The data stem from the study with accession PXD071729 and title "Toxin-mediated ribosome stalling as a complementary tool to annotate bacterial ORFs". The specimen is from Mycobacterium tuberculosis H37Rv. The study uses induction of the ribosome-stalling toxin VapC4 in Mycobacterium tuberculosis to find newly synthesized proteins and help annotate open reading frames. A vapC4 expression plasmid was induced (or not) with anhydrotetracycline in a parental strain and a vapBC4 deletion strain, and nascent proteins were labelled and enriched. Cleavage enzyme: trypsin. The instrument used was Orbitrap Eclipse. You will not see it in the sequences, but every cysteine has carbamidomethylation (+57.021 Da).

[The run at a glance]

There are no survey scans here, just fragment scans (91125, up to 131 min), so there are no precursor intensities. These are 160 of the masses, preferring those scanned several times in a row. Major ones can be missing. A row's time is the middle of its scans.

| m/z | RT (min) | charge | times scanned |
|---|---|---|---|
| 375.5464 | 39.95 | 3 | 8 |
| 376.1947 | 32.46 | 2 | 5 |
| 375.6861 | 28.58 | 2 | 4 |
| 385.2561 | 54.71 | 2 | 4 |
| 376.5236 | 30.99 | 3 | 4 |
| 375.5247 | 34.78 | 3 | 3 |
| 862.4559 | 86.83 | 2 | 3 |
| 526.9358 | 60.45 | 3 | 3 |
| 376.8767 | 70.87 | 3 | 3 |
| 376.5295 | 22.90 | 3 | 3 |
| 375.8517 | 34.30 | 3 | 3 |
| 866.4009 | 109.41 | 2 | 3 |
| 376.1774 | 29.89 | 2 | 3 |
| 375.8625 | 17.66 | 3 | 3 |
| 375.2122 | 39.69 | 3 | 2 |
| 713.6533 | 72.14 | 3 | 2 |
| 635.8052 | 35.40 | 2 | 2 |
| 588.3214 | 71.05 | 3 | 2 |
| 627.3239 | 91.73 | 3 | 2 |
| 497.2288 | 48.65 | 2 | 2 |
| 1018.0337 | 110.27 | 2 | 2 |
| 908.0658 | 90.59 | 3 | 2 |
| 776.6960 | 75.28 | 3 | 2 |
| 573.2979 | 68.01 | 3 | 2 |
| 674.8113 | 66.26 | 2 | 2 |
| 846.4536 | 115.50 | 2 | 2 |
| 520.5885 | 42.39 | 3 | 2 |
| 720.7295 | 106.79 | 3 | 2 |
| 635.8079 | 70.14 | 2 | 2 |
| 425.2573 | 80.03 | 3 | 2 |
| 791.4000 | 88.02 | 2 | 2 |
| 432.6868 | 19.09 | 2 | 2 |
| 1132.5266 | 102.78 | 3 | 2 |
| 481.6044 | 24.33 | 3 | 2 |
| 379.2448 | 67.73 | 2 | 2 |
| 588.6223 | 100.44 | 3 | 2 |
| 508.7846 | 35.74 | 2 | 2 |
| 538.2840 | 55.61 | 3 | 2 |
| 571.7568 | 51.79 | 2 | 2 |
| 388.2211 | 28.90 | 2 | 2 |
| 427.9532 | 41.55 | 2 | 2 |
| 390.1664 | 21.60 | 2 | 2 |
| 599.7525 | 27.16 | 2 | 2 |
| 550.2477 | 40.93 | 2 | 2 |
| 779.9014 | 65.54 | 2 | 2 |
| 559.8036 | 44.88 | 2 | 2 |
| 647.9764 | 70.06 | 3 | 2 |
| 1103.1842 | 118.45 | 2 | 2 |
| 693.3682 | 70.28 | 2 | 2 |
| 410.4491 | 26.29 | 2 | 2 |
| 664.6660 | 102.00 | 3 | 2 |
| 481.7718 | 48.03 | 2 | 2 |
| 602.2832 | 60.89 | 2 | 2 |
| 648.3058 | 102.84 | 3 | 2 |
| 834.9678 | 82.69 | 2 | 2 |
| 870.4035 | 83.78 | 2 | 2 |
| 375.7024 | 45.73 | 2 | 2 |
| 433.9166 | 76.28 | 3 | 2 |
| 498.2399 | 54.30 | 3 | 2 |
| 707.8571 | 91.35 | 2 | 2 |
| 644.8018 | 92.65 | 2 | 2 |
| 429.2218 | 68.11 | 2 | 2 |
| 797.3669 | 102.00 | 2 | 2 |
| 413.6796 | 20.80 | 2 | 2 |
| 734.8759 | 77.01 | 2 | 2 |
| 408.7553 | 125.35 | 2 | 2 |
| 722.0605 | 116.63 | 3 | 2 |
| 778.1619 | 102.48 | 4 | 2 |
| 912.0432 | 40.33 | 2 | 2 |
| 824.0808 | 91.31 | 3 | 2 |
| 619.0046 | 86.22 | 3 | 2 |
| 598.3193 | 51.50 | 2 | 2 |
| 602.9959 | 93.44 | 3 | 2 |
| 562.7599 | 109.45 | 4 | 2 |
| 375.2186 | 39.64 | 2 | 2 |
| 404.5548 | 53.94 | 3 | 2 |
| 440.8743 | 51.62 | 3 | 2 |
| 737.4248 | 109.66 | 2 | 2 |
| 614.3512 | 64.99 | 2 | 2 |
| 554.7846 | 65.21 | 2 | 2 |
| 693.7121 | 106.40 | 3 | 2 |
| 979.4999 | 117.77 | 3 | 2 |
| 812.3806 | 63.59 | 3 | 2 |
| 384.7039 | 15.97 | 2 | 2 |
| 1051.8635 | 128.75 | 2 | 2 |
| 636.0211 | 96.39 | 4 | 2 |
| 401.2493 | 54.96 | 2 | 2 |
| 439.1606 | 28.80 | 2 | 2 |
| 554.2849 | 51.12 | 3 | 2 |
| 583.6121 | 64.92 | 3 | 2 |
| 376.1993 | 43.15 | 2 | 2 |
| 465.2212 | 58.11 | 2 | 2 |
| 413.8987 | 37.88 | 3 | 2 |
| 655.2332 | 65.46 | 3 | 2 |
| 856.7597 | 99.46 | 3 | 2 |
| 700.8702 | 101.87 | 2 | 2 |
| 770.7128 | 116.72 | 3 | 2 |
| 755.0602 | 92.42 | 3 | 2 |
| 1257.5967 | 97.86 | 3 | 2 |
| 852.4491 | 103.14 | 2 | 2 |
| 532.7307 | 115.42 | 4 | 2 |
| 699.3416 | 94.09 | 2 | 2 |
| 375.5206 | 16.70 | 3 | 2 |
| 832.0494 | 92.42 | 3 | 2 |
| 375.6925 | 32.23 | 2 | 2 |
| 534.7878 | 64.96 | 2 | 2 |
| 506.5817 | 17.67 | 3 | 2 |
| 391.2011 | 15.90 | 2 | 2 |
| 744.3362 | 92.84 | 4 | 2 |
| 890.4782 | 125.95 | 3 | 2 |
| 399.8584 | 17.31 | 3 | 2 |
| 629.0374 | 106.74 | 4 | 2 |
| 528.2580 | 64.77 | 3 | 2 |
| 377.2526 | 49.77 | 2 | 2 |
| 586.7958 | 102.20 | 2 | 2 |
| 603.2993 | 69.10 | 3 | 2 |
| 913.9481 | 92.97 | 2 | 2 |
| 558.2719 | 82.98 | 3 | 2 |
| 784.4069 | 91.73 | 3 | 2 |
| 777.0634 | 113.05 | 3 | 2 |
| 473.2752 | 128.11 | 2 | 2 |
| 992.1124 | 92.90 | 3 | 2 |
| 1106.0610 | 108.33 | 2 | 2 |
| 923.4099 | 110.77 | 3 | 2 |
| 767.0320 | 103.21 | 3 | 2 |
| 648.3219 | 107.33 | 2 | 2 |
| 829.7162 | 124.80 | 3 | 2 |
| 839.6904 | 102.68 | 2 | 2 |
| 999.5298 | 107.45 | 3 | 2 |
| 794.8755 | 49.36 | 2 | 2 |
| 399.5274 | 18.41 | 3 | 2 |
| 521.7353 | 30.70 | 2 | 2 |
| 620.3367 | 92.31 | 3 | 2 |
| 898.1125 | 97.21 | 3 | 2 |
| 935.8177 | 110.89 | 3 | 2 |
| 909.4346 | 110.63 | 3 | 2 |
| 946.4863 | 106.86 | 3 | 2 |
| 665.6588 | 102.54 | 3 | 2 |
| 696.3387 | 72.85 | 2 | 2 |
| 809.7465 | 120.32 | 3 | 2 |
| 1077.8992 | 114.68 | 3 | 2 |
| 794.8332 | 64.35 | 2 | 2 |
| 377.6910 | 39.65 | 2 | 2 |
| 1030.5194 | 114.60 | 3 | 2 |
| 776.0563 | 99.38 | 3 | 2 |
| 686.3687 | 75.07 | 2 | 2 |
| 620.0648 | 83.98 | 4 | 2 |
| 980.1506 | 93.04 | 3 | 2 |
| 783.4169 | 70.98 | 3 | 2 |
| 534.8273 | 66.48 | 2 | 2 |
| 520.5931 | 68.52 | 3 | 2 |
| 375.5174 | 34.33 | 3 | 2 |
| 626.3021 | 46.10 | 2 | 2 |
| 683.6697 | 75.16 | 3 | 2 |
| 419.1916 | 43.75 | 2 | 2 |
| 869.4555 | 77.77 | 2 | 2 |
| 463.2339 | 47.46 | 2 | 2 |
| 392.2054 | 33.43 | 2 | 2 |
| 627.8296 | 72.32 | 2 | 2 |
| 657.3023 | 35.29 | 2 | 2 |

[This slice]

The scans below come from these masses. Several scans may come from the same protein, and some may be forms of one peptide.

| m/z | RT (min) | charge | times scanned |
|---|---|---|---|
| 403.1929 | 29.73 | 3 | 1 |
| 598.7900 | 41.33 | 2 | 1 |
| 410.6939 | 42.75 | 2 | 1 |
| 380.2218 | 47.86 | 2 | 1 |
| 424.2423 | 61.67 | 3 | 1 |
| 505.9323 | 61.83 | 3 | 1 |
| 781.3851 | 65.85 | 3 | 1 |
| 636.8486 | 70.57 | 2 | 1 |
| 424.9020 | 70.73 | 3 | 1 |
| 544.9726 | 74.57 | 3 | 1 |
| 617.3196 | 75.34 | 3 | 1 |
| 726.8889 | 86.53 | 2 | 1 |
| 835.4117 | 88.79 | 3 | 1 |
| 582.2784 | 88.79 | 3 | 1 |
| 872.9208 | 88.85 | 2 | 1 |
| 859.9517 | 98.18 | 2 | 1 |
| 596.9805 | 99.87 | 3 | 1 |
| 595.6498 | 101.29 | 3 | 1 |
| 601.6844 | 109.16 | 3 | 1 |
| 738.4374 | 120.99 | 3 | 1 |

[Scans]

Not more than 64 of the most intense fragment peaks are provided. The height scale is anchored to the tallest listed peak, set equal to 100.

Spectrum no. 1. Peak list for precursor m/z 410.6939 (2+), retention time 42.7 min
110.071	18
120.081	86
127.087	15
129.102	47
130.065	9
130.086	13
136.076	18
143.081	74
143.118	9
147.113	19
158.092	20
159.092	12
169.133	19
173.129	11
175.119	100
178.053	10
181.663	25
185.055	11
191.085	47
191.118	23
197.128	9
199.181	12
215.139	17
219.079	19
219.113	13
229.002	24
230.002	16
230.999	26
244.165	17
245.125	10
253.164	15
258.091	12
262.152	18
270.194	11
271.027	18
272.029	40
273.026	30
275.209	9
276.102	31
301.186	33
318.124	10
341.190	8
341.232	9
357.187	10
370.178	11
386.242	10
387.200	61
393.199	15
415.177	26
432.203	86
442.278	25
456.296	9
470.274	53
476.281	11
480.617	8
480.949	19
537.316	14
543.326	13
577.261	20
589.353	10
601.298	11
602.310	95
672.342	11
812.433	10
Ions assigned: 175.119 [y1 +R] | 432.203 [y3 +PC] | 602.310 [y5 +GI] | 219.079 [b2 +SM] | 276.102 [b3 +G] | 158.092 [y1-NH3] | 318.124 [y2-NH3] | 415.177 [y3-NH3] | 258.091 [b3-H2O] | 191.085 [a2]
Candidate sequences: {"SMGIPCR": "70%"}
Protein: Conserved protein (Rv2409c, P71734), if the peptide is right

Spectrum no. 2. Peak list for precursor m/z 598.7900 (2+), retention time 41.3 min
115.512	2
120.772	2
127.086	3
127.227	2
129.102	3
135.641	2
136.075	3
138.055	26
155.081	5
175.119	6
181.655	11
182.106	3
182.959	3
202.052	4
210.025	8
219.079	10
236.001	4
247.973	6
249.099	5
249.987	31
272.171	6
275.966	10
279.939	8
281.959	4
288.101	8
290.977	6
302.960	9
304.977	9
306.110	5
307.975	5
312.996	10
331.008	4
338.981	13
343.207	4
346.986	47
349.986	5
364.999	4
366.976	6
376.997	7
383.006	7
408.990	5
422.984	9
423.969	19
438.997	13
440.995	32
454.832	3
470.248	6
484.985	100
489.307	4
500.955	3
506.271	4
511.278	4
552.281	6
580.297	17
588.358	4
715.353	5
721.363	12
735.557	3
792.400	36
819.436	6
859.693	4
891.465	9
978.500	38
Ions assigned: 175.119 [y1 +R] | 272.171 [y2 +P] | 343.207 [y3 +A] | 506.271 [y4 +Y] | 721.363 [y6 +SQ] | 792.400 [y7 +A] | 891.465 [y8 +V] | 978.500 [y9 +S] | 219.079 [b2 +AM[Oxidation]] | 306.110 [b3 +S] | 155.081 [b2-CH4SO] | 288.101 [b3-H2O] | 136.075 [Y immonium]
Candidate sequences: {"AM[Oxidation]SVASQYAPR": "99%"}
Protein: Probable short-chain type dehydrogenase/reductase (Rv2509, I6Y9I3)

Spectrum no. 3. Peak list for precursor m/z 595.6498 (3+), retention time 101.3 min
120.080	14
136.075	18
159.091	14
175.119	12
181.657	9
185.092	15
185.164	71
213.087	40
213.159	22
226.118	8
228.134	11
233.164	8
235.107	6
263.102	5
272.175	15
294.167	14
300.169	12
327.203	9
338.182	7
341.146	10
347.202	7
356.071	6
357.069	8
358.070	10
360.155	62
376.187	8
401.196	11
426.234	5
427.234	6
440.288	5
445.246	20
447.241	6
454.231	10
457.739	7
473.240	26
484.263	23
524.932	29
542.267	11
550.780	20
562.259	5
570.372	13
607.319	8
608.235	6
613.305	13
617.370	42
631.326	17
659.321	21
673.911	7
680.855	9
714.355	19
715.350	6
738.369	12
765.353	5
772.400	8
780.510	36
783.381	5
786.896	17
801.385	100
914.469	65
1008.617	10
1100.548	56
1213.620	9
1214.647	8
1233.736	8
Ions assigned: 175.119 [y1 +R] | 347.202 [y3 +TA] | 484.263 [y4 +H] | 613.305 [y5 +E] | 714.355 [y6 +T] | 801.385 [y7 +S] | 401.196 [y7 2+] | 914.469 [y8 +I] | 457.739 [y8 2+] | 1100.548 [y9 +W] | 550.780 [y9 2+] | 1213.620 [y10 +L] | 607.319 [y10 2+] | 680.855 [y11 2+ +F] | 738.369 [y12 2+ +D] | 786.896 [y13 2+ +P] | 524.932 [y13 3+] | 213.159 [b2 +LV] | 783.381 [y7-H2O] | 542.267 [y9-NH3 2+] | 185.164 [a2] | 185.092 [int(PD-CO)] | 213.087 [int(PD)] | 235.107 [int(DF-CO)] | 263.102 [int(DF)] | 272.175 [int(LW-CO)] | 300.169 [int(LW)] | 360.155 [int(PDF)] | 376.187 [int(DFL)] | 447.241 [int(FLW)] | 473.240 [int(PDFL)] | 659.321 [int(PDFLW)] | 772.400 [int(PDFLWI)] | 120.080 [F immonium] | 159.091 [W immonium]
Candidate sequences: {"LVPDFLWISTEHTAR": "99%"}
Protein: Probable short-chain type dehydrogenase/reductase (Rv2509, I6Y9I3)

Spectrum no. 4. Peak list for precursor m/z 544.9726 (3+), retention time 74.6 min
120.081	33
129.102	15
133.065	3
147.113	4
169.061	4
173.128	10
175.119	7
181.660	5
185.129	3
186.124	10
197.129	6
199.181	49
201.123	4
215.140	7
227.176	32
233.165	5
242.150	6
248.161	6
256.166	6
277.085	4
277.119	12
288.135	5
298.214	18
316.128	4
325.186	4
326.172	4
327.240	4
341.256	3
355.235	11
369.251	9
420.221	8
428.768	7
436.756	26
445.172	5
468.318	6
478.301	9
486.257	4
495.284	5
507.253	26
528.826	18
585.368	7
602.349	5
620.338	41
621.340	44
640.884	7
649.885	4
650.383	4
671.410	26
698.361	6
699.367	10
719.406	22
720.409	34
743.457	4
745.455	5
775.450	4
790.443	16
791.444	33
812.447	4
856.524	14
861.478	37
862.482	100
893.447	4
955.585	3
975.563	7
Ions assigned: no ion series assigned
Candidate sequences: no reliable match
A peptide near this m/z would explain some peaks: LLAAVLSSASR [z=2] - 175.119 [y1] | 227.176 [b2] | 298.214 [b3] | 369.251 [b4] | 420.221 [y4] | 468.318 [b5] | 507.253 [y5] | 620.338 [y6] | 719.406 [y7] | 790.443 [y8] | 861.478 [y9]

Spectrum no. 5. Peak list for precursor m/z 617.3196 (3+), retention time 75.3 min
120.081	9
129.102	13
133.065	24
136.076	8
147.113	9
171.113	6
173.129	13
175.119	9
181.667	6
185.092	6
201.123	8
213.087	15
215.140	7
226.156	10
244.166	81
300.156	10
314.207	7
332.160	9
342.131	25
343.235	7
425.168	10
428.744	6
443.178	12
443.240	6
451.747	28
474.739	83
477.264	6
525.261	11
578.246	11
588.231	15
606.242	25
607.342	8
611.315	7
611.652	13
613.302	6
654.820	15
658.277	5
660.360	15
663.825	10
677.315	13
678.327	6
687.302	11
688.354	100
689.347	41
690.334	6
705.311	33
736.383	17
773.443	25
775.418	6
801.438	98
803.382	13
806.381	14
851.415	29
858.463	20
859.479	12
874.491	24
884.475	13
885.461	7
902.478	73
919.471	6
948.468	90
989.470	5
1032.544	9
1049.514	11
Ions assigned: no ion series assigned
Candidate sequences: unidentified

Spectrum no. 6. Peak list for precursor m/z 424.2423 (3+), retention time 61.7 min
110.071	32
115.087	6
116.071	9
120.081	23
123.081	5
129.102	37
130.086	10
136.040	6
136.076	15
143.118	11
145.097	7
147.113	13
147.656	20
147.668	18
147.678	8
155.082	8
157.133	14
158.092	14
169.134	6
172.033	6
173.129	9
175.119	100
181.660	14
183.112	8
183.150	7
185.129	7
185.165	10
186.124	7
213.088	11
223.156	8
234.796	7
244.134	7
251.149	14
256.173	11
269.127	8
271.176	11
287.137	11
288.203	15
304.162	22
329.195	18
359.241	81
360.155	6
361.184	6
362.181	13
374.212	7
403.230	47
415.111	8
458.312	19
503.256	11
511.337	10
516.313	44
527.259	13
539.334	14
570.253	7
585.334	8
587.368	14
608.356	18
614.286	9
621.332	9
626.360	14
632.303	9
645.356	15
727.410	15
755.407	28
Ions assigned: 175.119 [y1 +R] | 304.162 [y2 +E] | 403.230 [y3 +V] | 516.313 [y4 +L] | 645.356 [y5 +E] | 585.334 [y10 2+] | 329.195 [b3 +TAR] | 539.334 [b5 +PL] | 626.360 [b6 +S] | 755.407 [b7 +E] | 158.092 [y1-NH3] | 287.137 [y2-NH3] | 155.082 [b2-H2O] | 608.356 [b6-H2O] | 145.097 [a2] | 511.337 [a5] | 727.410 [a7]
Candidate sequences: {"TARPLSELVER": "99%"}
Protein: Uracil-DNA glycosylase (ung, P9WFQ9)

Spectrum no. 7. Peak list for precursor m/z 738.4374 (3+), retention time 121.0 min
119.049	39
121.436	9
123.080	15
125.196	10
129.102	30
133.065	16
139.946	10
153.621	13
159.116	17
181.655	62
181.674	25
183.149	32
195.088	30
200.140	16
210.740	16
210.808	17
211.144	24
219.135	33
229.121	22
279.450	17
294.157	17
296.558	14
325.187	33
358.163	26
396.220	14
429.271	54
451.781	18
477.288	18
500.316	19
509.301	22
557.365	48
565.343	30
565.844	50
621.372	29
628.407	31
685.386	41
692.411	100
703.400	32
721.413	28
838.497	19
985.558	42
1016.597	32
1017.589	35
Ions assigned: 219.135 [y2 +SL] | 429.271 [y4 +PI] | 557.365 [y5 +K] | 628.407 [y6 +A] | 985.558 [y9 +EEV] | 195.088 [b2 +GH] | 294.157 [b3 +V] | 621.372 [b6 +TLL] | 692.411 [b7 +A] | 451.781 [b9 2+ +PI] | 1016.597 [b10 +N] | 565.343 [b11 2+ +L] | 838.497 [y8-H2O] | 183.149 [int(PI-CO)] | 200.140 [int(AK)] | 211.144 [int(PI)] | 229.121 [int(VE)] | 325.187 [int(PIN)] | 358.163 [int(VEE)]
Candidate sequences: {"GHVTLLAPINLVEEVAKPISL": "99%"}
Protein: ATP synthase subunit a (atpB, P9WPV7)

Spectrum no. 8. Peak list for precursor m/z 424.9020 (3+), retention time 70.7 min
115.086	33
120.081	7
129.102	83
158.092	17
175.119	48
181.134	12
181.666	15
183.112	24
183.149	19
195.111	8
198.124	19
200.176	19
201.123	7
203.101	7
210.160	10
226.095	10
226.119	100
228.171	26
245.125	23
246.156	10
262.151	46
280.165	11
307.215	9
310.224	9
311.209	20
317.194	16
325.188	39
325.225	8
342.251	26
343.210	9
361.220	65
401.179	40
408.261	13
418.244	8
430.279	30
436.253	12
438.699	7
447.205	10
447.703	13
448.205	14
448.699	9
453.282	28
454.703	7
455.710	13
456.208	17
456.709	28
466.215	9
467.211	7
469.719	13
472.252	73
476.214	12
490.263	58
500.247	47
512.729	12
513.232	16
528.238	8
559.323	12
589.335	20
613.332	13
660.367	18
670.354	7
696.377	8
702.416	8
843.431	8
Ions assigned: 175.119 [y1 +R] | 246.156 [y2 +A] | 317.194 [y3 +A] | 430.279 [y4 +L] | 559.323 [y5 +E] | 280.165 [y5 2+] | 660.367 [y6 +T] | 401.179 [b3 +RED] | 500.247 [b4 +V] | 613.332 [b5 +L] | 843.431 [b7 +TE] | 158.092 [y1-NH3] | 696.377 [b6-H2O] | 472.252 [a4]
Candidate sequences: {"REDVLTELAAR": "99%"}
Protein: Probable short-chain type dehydrogenase/reductase (Rv2509, I6Y9I3)

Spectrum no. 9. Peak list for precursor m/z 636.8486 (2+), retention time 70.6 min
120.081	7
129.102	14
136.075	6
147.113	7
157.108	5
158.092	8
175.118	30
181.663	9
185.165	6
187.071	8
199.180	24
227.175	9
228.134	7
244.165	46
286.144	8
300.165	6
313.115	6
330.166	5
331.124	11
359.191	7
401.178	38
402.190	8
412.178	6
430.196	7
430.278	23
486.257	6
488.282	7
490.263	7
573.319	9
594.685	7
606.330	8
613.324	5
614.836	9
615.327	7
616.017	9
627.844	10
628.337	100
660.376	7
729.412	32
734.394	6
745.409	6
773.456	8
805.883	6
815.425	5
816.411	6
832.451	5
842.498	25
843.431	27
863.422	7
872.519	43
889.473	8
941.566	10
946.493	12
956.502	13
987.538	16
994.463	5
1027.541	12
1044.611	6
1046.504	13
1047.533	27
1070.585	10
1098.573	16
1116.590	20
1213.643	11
Same neutral mass as scan 8, at another charge and at about the same time. The peaks in common include that scan's b3, b5, b7, y1, y4 and y6.
Ions assigned: 175.118 [y1 +R] | 430.278 [y4 +LAA] | 660.376 [y6 +TE] | 773.456 [y7 +L] | 872.519 [y8 +V] | 987.538 [y9 +D] | 1116.590 [y10 +E] | 401.178 [b3 +RED] | 613.324 [b5 +VL] | 843.431 [b7 +TE] | 956.502 [b8 +L] | 1027.541 [b9 +A] | 1098.573 [b10 +A] | 157.108 [y1-H2O] | 158.092 [y1-NH3] | 300.165 [y3-NH3] | 815.425 [a7] | 1070.585 [a10] | 627.844 [parent-H2O 2+] | 628.337 [parent-NH3 2+]
Candidate sequences: {"REDVLTELAAR": "99%"}
Protein: Probable short-chain type dehydrogenase/reductase (Rv2509, I6Y9I3)
Probable co-eluting peptide: GSGEVIGVTIDPK [z=2] - 147.113 [y1] | 244.165 [y2] | 331.124 [b4] | 359.191 [y3] | 430.196 [b5] | 729.412 [y7] | 842.498 [y8] | 941.566 [y9]

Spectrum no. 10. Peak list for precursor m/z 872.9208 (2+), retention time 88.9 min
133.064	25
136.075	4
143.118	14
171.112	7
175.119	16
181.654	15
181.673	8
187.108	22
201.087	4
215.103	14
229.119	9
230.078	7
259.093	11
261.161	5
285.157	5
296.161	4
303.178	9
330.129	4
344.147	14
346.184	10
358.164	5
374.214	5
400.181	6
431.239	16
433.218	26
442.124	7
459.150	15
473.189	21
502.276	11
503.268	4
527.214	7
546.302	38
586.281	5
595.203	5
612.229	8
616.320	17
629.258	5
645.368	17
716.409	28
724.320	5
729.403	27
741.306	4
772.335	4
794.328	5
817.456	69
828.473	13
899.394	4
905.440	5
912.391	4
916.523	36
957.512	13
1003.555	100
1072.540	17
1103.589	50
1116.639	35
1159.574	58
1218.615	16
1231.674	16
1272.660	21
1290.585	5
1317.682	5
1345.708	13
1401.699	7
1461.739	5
Ions assigned: 175.119 [y1 +R] | 303.178 [y2 +Q] | 374.214 [y3 +A] | 431.239 [y4 +G] | 502.276 [y5 +A] | 616.320 [y6 +N] | 729.403 [y7 +L] | 828.473 [y8 +V] | 957.512 [y9 +E] | 1072.540 [y10 +D] | 1159.574 [y11 +S] | 1272.660 [y12 +L] | 1401.699 [y13 +E] | 215.103 [b2 +DV] | 344.147 [b3 +E] | 473.189 [b4 +E] | 586.281 [b5 +L] | 187.108 [a2] | 358.164 [int(VEE)]
Candidate sequences: {"DVEELSDEVLNAGAQR": "99%"}
Protein: Conserved protein (Rv2694c, O07196)
Probable co-eluting peptide: AVNDNDLSVTAVLSGNR [z=2] - 171.112 [b2] | 285.157 [b3] | 346.184 [y3] | 400.181 [b4] | 433.218 [y4] | 546.302 [y5] | 629.258 [b6] | 645.368 [y6] | 716.409 [y7] | 817.456 [y8] | 916.523 [y9] | 1003.555 [y10] | 1116.639 [y11] | 1231.674 [y12] | 1345.708 [y13]

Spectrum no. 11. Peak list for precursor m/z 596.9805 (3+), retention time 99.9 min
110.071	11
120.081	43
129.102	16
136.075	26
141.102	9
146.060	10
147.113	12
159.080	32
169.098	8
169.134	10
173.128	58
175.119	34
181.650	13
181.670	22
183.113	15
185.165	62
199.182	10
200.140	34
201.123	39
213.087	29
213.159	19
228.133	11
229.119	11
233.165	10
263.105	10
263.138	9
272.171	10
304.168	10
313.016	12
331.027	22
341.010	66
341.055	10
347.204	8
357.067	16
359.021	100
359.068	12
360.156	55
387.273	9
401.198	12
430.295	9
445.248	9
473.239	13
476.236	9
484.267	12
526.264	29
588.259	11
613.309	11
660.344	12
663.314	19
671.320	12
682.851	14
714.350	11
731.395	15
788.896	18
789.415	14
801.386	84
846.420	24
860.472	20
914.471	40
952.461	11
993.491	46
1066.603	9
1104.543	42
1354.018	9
Compared with scan 3, this peptide measures about 3.99 Da heavier. Shared peaks include that scan's y1, y3, y4, y5, y6, y7, y7 2+ and y8. Shifted by that mass, divided by the ion's charge: that scan's y9 to 1104.543, y11 2+ to 682.851, y13 2+ to 788.896, y13 3+ to 526.264.
Ions assigned: 175.119 [y1 +R] | 347.204 [y3 +TA] | 484.267 [y4 +H] | 613.309 [y5 +E] | 714.350 [y6 +T] | 801.386 [y7 +S] | 401.198 [y7 2+] | 914.471 [y8 +I] | 1104.543 [y9 +W[Trp->Kynurenin]] | 682.851 [y11 2+ +FL] | 788.896 [y13 2+ +PD] | 526.264 [y13 3+] | 213.159 [b2 +LV] | 185.165 [a2] | 360.156 [int(PDF)] | 473.239 [int(PDFL)] | 663.314 [int(PDFLW[Trp->Kynurenin])] | 110.071 [H immonium] | 120.081 [F immonium]
Candidate sequences: {"LVPDFLW[Trp->Kynurenin]ISTEHTAR": "90%"}
Protein: Probable short-chain type dehydrogenase/reductase (Rv2509, I6Y9I3)

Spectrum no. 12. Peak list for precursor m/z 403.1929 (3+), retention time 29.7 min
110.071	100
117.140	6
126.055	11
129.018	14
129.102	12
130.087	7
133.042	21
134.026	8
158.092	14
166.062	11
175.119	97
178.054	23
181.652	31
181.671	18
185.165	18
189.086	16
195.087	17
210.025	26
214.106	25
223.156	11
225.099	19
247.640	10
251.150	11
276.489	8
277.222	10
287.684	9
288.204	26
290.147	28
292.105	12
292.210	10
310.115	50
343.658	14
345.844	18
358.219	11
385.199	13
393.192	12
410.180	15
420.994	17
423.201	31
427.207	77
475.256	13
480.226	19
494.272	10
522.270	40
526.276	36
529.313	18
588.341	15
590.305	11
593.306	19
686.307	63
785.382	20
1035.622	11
Ions assigned: 175.119 [y1 +R] | 290.147 [y2 +D] | 427.207 [y3 +H] | 214.106 [y3 2+] | 526.276 [y4 +V] | 686.307 [y5 +C] | 343.658 [y5 2+] | 785.382 [y6 +V] | 393.192 [y6 2+] | 345.844 [y8 3+ +HL] | 310.115 [b3 +DGH] | 423.201 [b4 +L] | 522.270 [b5 +V] | 158.092 [y1-NH3] | 410.180 [y3-NH3] | 292.105 [b3-H2O] | 494.272 [a5] | 195.087 [int(GH)] | 223.156 [int(HL-CO)] | 251.150 [int(HL)] | 110.071 [H immonium] | 133.042 [C(cam) immonium]
Candidate sequences: {"DGHLVCVHDR": "99%"}
Protein: Probable glycerophosphodiester phosphodiesterase 1 (glpQ1, P9WMU3)

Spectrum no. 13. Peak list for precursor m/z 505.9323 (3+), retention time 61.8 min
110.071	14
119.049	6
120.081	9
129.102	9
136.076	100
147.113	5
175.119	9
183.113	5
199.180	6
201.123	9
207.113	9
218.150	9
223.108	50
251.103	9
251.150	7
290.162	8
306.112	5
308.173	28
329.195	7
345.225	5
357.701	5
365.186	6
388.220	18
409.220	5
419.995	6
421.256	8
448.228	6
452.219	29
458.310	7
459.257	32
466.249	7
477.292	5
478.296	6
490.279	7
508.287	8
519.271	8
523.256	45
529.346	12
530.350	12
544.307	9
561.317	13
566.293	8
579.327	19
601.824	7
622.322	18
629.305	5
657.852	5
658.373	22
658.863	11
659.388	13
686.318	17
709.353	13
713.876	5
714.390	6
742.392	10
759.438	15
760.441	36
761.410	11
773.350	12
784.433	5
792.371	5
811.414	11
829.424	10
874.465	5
Ions assigned: 175.119 [y1 +R] | 329.195 [y3 +PG] | 466.249 [y4 +H] | 874.465 [y8] | 566.293 [y10 2+ +AW] | 201.123 [a2] | 110.071 [H immonium]
Candidate sequences: {"EVGVAWIGTHHPGR": "90%"}
Protein: Probable glycerophosphodiester phosphodiesterase 1 (glpQ1, P9WMU3)
Probable co-eluting peptide: GIHISAYSYASM[Oxidation]AK [z=3] - 147.113 [y1] | 218.150 [y2] | 308.173 [b3] | 365.186 [y3] | 421.256 [b4] | 452.219 [y4] | 508.287 [b5] | 523.256 [y5] | 579.327 [b6] | 686.318 [y6] | 742.392 [b7] | 773.350 [y7] | 829.424 [b8]

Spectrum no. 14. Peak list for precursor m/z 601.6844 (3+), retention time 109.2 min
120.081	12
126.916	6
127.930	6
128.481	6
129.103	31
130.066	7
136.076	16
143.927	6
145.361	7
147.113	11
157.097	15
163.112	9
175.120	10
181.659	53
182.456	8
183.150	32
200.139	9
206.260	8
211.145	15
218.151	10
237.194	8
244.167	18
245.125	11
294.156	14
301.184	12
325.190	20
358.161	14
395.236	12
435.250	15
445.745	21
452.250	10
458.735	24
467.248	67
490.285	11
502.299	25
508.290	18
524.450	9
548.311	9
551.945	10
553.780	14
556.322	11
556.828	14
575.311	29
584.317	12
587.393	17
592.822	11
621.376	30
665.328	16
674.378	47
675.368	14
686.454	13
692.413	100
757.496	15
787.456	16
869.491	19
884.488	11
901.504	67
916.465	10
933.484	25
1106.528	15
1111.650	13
Relative to scan 7, this peptide measures about 410.26 Da lighter. Shared peaks include that scan's b3, b6 and b7. Moved by the same mass: scan 7's y6 to 218.151 (y2 here), y9 to 575.311 (y5 here).
Ions assigned: 147.113 [y1 +K] | 218.151 [y2 +A] | 575.311 [y5 +EEV] | 674.378 [y6 +V] | 787.456 [y7 +L] | 901.504 [y8 +N] | 1111.650 [y10 +PI] | 556.322 [y10 2+] | 294.156 [b3 +GHV] | 508.290 [b5 +TL] | 621.376 [b6 +L] | 692.413 [b7 +A] | 395.236 [b8 2+ +P] | 129.103 [y1-H2O] | 200.139 [y2-H2O] | 884.488 [y8-NH3] | 490.285 [b5-H2O] | 556.828 [b11-NH3 2+] | 325.190 [int(PIN)] | 358.161 [int(VEE)]
Candidate sequences: {"GHVTLLAPINLVEEVAK": "99%"}
Protein: ATP synthase subunit a (atpB, P9WPV7)

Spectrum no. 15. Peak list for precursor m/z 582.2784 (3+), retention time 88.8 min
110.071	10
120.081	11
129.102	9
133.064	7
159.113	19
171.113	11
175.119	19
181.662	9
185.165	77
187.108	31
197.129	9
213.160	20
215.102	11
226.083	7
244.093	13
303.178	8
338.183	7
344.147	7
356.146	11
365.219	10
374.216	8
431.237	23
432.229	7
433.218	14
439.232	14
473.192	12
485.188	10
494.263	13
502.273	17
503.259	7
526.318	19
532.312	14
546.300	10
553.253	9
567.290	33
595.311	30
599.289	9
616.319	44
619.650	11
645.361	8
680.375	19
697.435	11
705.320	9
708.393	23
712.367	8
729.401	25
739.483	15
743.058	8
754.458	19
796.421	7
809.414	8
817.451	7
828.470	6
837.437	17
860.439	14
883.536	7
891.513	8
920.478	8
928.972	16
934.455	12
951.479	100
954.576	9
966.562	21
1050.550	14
The same neutral mass as scan 10, in a different charge state and at about the same time. The peaks in common include scan 10's y1, y2, y3, y4, y5, y6, y7 and y8.
Ions assigned: 175.119 [y1 +R] | 303.178 [y2 +Q] | 374.216 [y3 +A] | 431.237 [y4 +G] | 502.273 [y5 +A] | 616.319 [y6 +N] | 729.401 [y7 +L] | 828.470 [y8 +V] | 215.102 [b2 +DV] | 344.147 [b3 +E] | 473.192 [b4 +E] | 599.289 [y6-NH3] | 187.108 [a2]
Candidate sequences: {"DVEELSDEVLNAGAQR": "90%"}
Protein: Conserved protein (Rv2694c, O07196)

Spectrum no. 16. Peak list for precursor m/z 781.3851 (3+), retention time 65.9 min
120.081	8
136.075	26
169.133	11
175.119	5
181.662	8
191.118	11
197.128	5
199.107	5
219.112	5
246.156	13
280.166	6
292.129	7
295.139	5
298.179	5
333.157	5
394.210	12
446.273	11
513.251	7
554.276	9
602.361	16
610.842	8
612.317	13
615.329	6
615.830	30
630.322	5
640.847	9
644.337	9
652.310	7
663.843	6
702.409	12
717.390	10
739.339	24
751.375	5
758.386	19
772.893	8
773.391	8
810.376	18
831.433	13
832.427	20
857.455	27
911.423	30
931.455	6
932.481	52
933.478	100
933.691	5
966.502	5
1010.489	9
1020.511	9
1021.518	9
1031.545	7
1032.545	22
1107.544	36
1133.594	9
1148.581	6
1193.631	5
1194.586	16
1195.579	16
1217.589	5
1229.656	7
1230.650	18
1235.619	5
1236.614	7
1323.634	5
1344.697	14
Ions assigned: 175.119 [y1 +R] | 246.156 [y2 +A] | 652.310 [y5 +YNE] | 739.339 [y6 +S] | 810.376 [y7 +A] | 911.423 [y8 +T] | 1010.489 [y9 +V] | 1107.544 [y10 +P] | 554.276 [y10 2+] | 1194.586 [y11 +S] | 758.386 [b7] | 857.455 [b8 +V] | 1020.511 [b9 +Y] | 1148.581 [b10 +Q] | 1235.619 [b11 +S] | 1217.589 [b11-H2O] | 280.166 [int(PVT-H2O)] | 298.179 [int(PVT)] | 136.075 [Y immonium] | 1021.518 [b9 iso1] | 1236.614 [b11 iso1]
Candidate sequences: {"VVHTTGYVYQSPVTASYNEAR": "99%"}
Protein: Conserved protein (Rv2409c, P71734)
Probable co-eluting peptide: AFGGPTVTNDGVTVAR [z=2] - 219.112 [b2] | 333.157 [b4] | 446.273 [y4] | 602.361 [y6] | 630.322 [b7] | 717.390 [y7] | 831.433 [y8] | 932.481 [y9] | 1031.545 [y10] | 1229.656 [y12]

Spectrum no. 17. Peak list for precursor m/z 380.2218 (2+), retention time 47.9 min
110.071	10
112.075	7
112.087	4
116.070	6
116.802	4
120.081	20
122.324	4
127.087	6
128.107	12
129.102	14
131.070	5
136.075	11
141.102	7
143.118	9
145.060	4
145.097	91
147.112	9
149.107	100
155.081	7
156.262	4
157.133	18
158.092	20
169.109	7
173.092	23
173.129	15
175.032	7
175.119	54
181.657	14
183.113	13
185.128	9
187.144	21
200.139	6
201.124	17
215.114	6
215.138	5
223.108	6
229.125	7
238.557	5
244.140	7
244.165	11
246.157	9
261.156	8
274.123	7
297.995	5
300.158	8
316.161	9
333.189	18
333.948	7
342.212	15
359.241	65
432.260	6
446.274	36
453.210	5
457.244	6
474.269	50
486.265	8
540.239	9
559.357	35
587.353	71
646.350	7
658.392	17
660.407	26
Ions assigned: 175.119 [y1 +R] | 246.157 [y2 +A] | 359.241 [y3 +L] | 474.269 [y4 +D] | 587.353 [y5 +L] | 658.392 [y6 +A] | 173.092 [b2 +TA] | 158.092 [y1-NH3] | 342.212 [y3-NH3] | 457.244 [y4-NH3] | 155.081 [b2-H2O] | 145.097 [a2] | 157.133 [int(AL-CO)] | 185.128 [int(AL)] | 300.158 [int(ALD)] | 112.087 [R-NH3 immonium]
Candidate sequences: {"TALDLAR": "99%"}
Protein: Cullin, a subunit of E3 ubiquitin ligase (Rv3517, O53562)

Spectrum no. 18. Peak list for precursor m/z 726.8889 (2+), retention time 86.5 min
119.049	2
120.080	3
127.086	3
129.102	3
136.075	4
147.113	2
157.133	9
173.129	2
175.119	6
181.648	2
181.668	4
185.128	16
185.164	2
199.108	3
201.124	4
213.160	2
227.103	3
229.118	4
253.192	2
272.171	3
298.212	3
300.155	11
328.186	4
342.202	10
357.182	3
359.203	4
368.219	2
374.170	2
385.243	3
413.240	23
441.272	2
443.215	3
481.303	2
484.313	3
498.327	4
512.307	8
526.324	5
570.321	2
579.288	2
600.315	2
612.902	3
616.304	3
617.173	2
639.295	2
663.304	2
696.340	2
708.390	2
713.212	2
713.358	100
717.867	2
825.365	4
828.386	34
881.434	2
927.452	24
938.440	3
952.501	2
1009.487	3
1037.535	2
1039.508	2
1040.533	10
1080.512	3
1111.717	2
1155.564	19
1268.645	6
Ions assigned: 175.119 [y1 +R] | 272.171 [y2 +P] | 359.203 [y3 +S] | 616.304 [y6 +GAE] | 713.358 [y7 +P] | 357.182 [y7 2+] | 828.386 [y8 +D] | 927.452 [y9 +V] | 1040.533 [y10 +L] | 1155.564 [y11 +D] | 1268.645 [y12 +L] | 185.128 [b2 +IA] | 298.212 [b3 +L] | 413.240 [b4 +D] | 526.324 [b5 +L] | 157.133 [a2] | 385.243 [a4] | 498.327 [a5] | 185.164 [int(LV-CO)] | 201.124 [int(LD-CO)] | 213.160 [int(LV)] | 229.118 [int(LD)] | 300.155 [int(ALD)] | 328.186 [int(DLV)] | 342.202 [int(LDL)] | 441.272 [int(LDLV)] | 443.215 [int(DLVD)]
Candidate sequences: {"IALDLVDPGAESPR": "99%"}
Protein: Cullin, a subunit of E3 ubiquitin ligase (Rv3517, O53562)

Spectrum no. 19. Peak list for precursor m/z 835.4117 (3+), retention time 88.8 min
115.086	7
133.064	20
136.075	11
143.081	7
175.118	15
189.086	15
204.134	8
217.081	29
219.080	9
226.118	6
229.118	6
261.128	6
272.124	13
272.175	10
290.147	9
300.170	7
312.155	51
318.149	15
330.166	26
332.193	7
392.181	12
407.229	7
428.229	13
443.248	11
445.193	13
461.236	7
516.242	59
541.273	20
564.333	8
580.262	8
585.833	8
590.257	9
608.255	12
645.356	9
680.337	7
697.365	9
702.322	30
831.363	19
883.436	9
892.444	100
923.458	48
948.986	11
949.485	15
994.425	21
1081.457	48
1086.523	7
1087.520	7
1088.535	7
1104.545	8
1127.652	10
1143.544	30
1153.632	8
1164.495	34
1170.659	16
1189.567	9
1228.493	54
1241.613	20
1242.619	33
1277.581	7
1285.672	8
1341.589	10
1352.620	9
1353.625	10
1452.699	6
Ions assigned: 204.134 [y2 +GK] | 332.193 [y3 +Q] | 461.236 [y4 +E] | 645.356 [y6 +AL] | 1104.545 [y11] | 1241.613 [y12 +H] | 892.444 [y18 2+] | 948.986 [y19 2+ +I] | 217.081 [b2 +SE] | 330.166 [b3 +L] | 445.193 [b4 +D] | 608.255 [b5 +Y] | 428.229 [y8-H2O 2+] | 1087.520 [y11-NH3] | 883.436 [y18-H2O 2+] | 312.155 [b3-H2O] | 189.086 [a2] | 580.262 [a5] | 392.181 [int(LDY)] | 136.075 [Y immonium] | 949.485 [y19 2+ iso1]
Candidate sequences: {"SELDYIPGTTSVHSSGLDALEQGK": "90%"}
Protein: Conserved protein (Rv2409c, P71734)
Probable co-eluting peptide: DTLIM[Oxidation]SYEWPEDR [z=2] - 175.118 [y1] | 290.147 [y2] | 443.248 [b4] | 516.242 [y4] | 702.322 [y5] | 831.363 [y6] | 994.425 [y7] | 1081.457 [y8] | 1228.493 [y9]

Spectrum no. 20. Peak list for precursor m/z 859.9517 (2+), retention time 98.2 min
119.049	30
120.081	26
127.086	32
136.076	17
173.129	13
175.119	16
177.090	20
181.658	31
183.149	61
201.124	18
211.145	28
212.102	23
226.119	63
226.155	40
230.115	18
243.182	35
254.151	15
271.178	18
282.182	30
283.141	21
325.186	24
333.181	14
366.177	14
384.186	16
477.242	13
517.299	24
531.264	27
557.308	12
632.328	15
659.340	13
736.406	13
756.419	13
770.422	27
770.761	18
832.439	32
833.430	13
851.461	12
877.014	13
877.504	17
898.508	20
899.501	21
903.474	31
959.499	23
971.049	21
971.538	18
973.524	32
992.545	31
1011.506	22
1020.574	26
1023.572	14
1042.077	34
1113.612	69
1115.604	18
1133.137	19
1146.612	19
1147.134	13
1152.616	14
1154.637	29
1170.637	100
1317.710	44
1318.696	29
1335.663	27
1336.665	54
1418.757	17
Ions assigned: 333.181 [y3 +GEK] | 517.299 [y5 +LA] | 632.328 [y6 +D] | 832.439 [y8 +SL] | 903.474 [y9 +A] | 1113.612 [y11 +PI] | 557.308 [y11 2+] | 1170.637 [y12 +G] | 1317.710 [y13 +F] | 1418.757 [y14 +T] | 230.115 [b3 +AGT] | 1152.616 [y12-H2O] | 736.406 [y15-H2O 2+] | 212.102 [b3-H2O] | 283.141 [b4-H2O] | 384.186 [b5-H2O] | 531.264 [b6-H2O] | 282.182 [int(PIA)] | 120.081 [F immonium]
Candidate sequences: {"AGTATFGPIASLDLAGEK": "99%"}
Protein: Probable short-chain type dehydrogenase/reductase (Rv2509, I6Y9I3)

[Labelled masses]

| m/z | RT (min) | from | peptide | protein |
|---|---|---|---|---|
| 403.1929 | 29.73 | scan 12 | DGHLVCVHDR | glpQ1 |
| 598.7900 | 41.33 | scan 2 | AM[Oxidation]SVASQYAPR | Probable short-chain type dehydrogenase/reductase (I6Y9I3) |
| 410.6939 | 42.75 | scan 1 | SMGIPCR (uncertain) | Conserved protein (P71734), if the peptide is right |
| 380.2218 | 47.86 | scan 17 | TALDLAR | Cullin, a subunit of E3 ubiquitin ligase (O53562) |
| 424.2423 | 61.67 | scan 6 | TARPLSELVER | ung |
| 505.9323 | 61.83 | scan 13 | EVGVAWIGTHHPGR | glpQ1 |
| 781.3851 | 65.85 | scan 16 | VVHTTGYVYQSPVTASYNEAR | Conserved protein (P71734) |
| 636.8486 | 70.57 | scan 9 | REDVLTELAAR | Probable short-chain type dehydrogenase/reductase (I6Y9I3) |
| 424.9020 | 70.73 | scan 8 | REDVLTELAAR | Probable short-chain type dehydrogenase/reductase (I6Y9I3) |
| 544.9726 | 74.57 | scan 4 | unknown | - |
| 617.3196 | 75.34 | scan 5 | unknown | - |
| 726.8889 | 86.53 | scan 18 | IALDLVDPGAESPR | Cullin, a subunit of E3 ubiquitin ligase (O53562) |
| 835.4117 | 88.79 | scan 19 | SELDYIPGTTSVHSSGLDALEQGK | Conserved protein (P71734) |
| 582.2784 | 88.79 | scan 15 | DVEELSDEVLNAGAQR | Conserved protein (O07196) |
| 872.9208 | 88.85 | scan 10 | DVEELSDEVLNAGAQR | Conserved protein (O07196) |
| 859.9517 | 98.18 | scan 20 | AGTATFGPIASLDLAGEK | Probable short-chain type dehydrogenase/reductase (I6Y9I3) |
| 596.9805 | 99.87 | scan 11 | LVPDFLW[Trp->Kynurenin]ISTEHTAR | Probable short-chain type dehydrogenase/reductase (I6Y9I3) |
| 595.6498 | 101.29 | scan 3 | LVPDFLWISTEHTAR | Probable short-chain type dehydrogenase/reductase (I6Y9I3) |
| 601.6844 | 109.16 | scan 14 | GHVTLLAPINLVEEVAK | atpB |
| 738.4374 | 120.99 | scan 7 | GHVTLLAPINLVEEVAKPISL | atpB |

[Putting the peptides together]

- Scans 2, 3, 8, 9, 11 and 20: 4 peptides of Probable short-chain type dehydrogenase/reductase (Rv2509, I6Y9I3). These scans cover residues 42-52, 93-110, 206-220 and 241-251 of its 268 residues.
- Scans 7 and 14: 2 peptides of ATP synthase subunit a (atpB, P9WPV7). These scans cover residues 163-183 of its 250 residues.
- Scans 12 and 13: 2 peptides of Probable glycerophosphodiester phosphodiesterase 1 (glpQ1, P9WMU3). These scans cover residues 52-61 and 246-259 of its 274 residues.
- Scans 16 and 19: 2 peptides of Conserved protein (Rv2409c, P71734). These scans cover residues 6-26 and 149-172 of its 279 residues. Scan 1 may belong here too.
- Scans 17 and 18: 2 peptides of Cullin, a subunit of E3 ubiquitin ligase (Rv3517, O53562). These scans cover residues 118-124 and 167-180 of its 279 residues.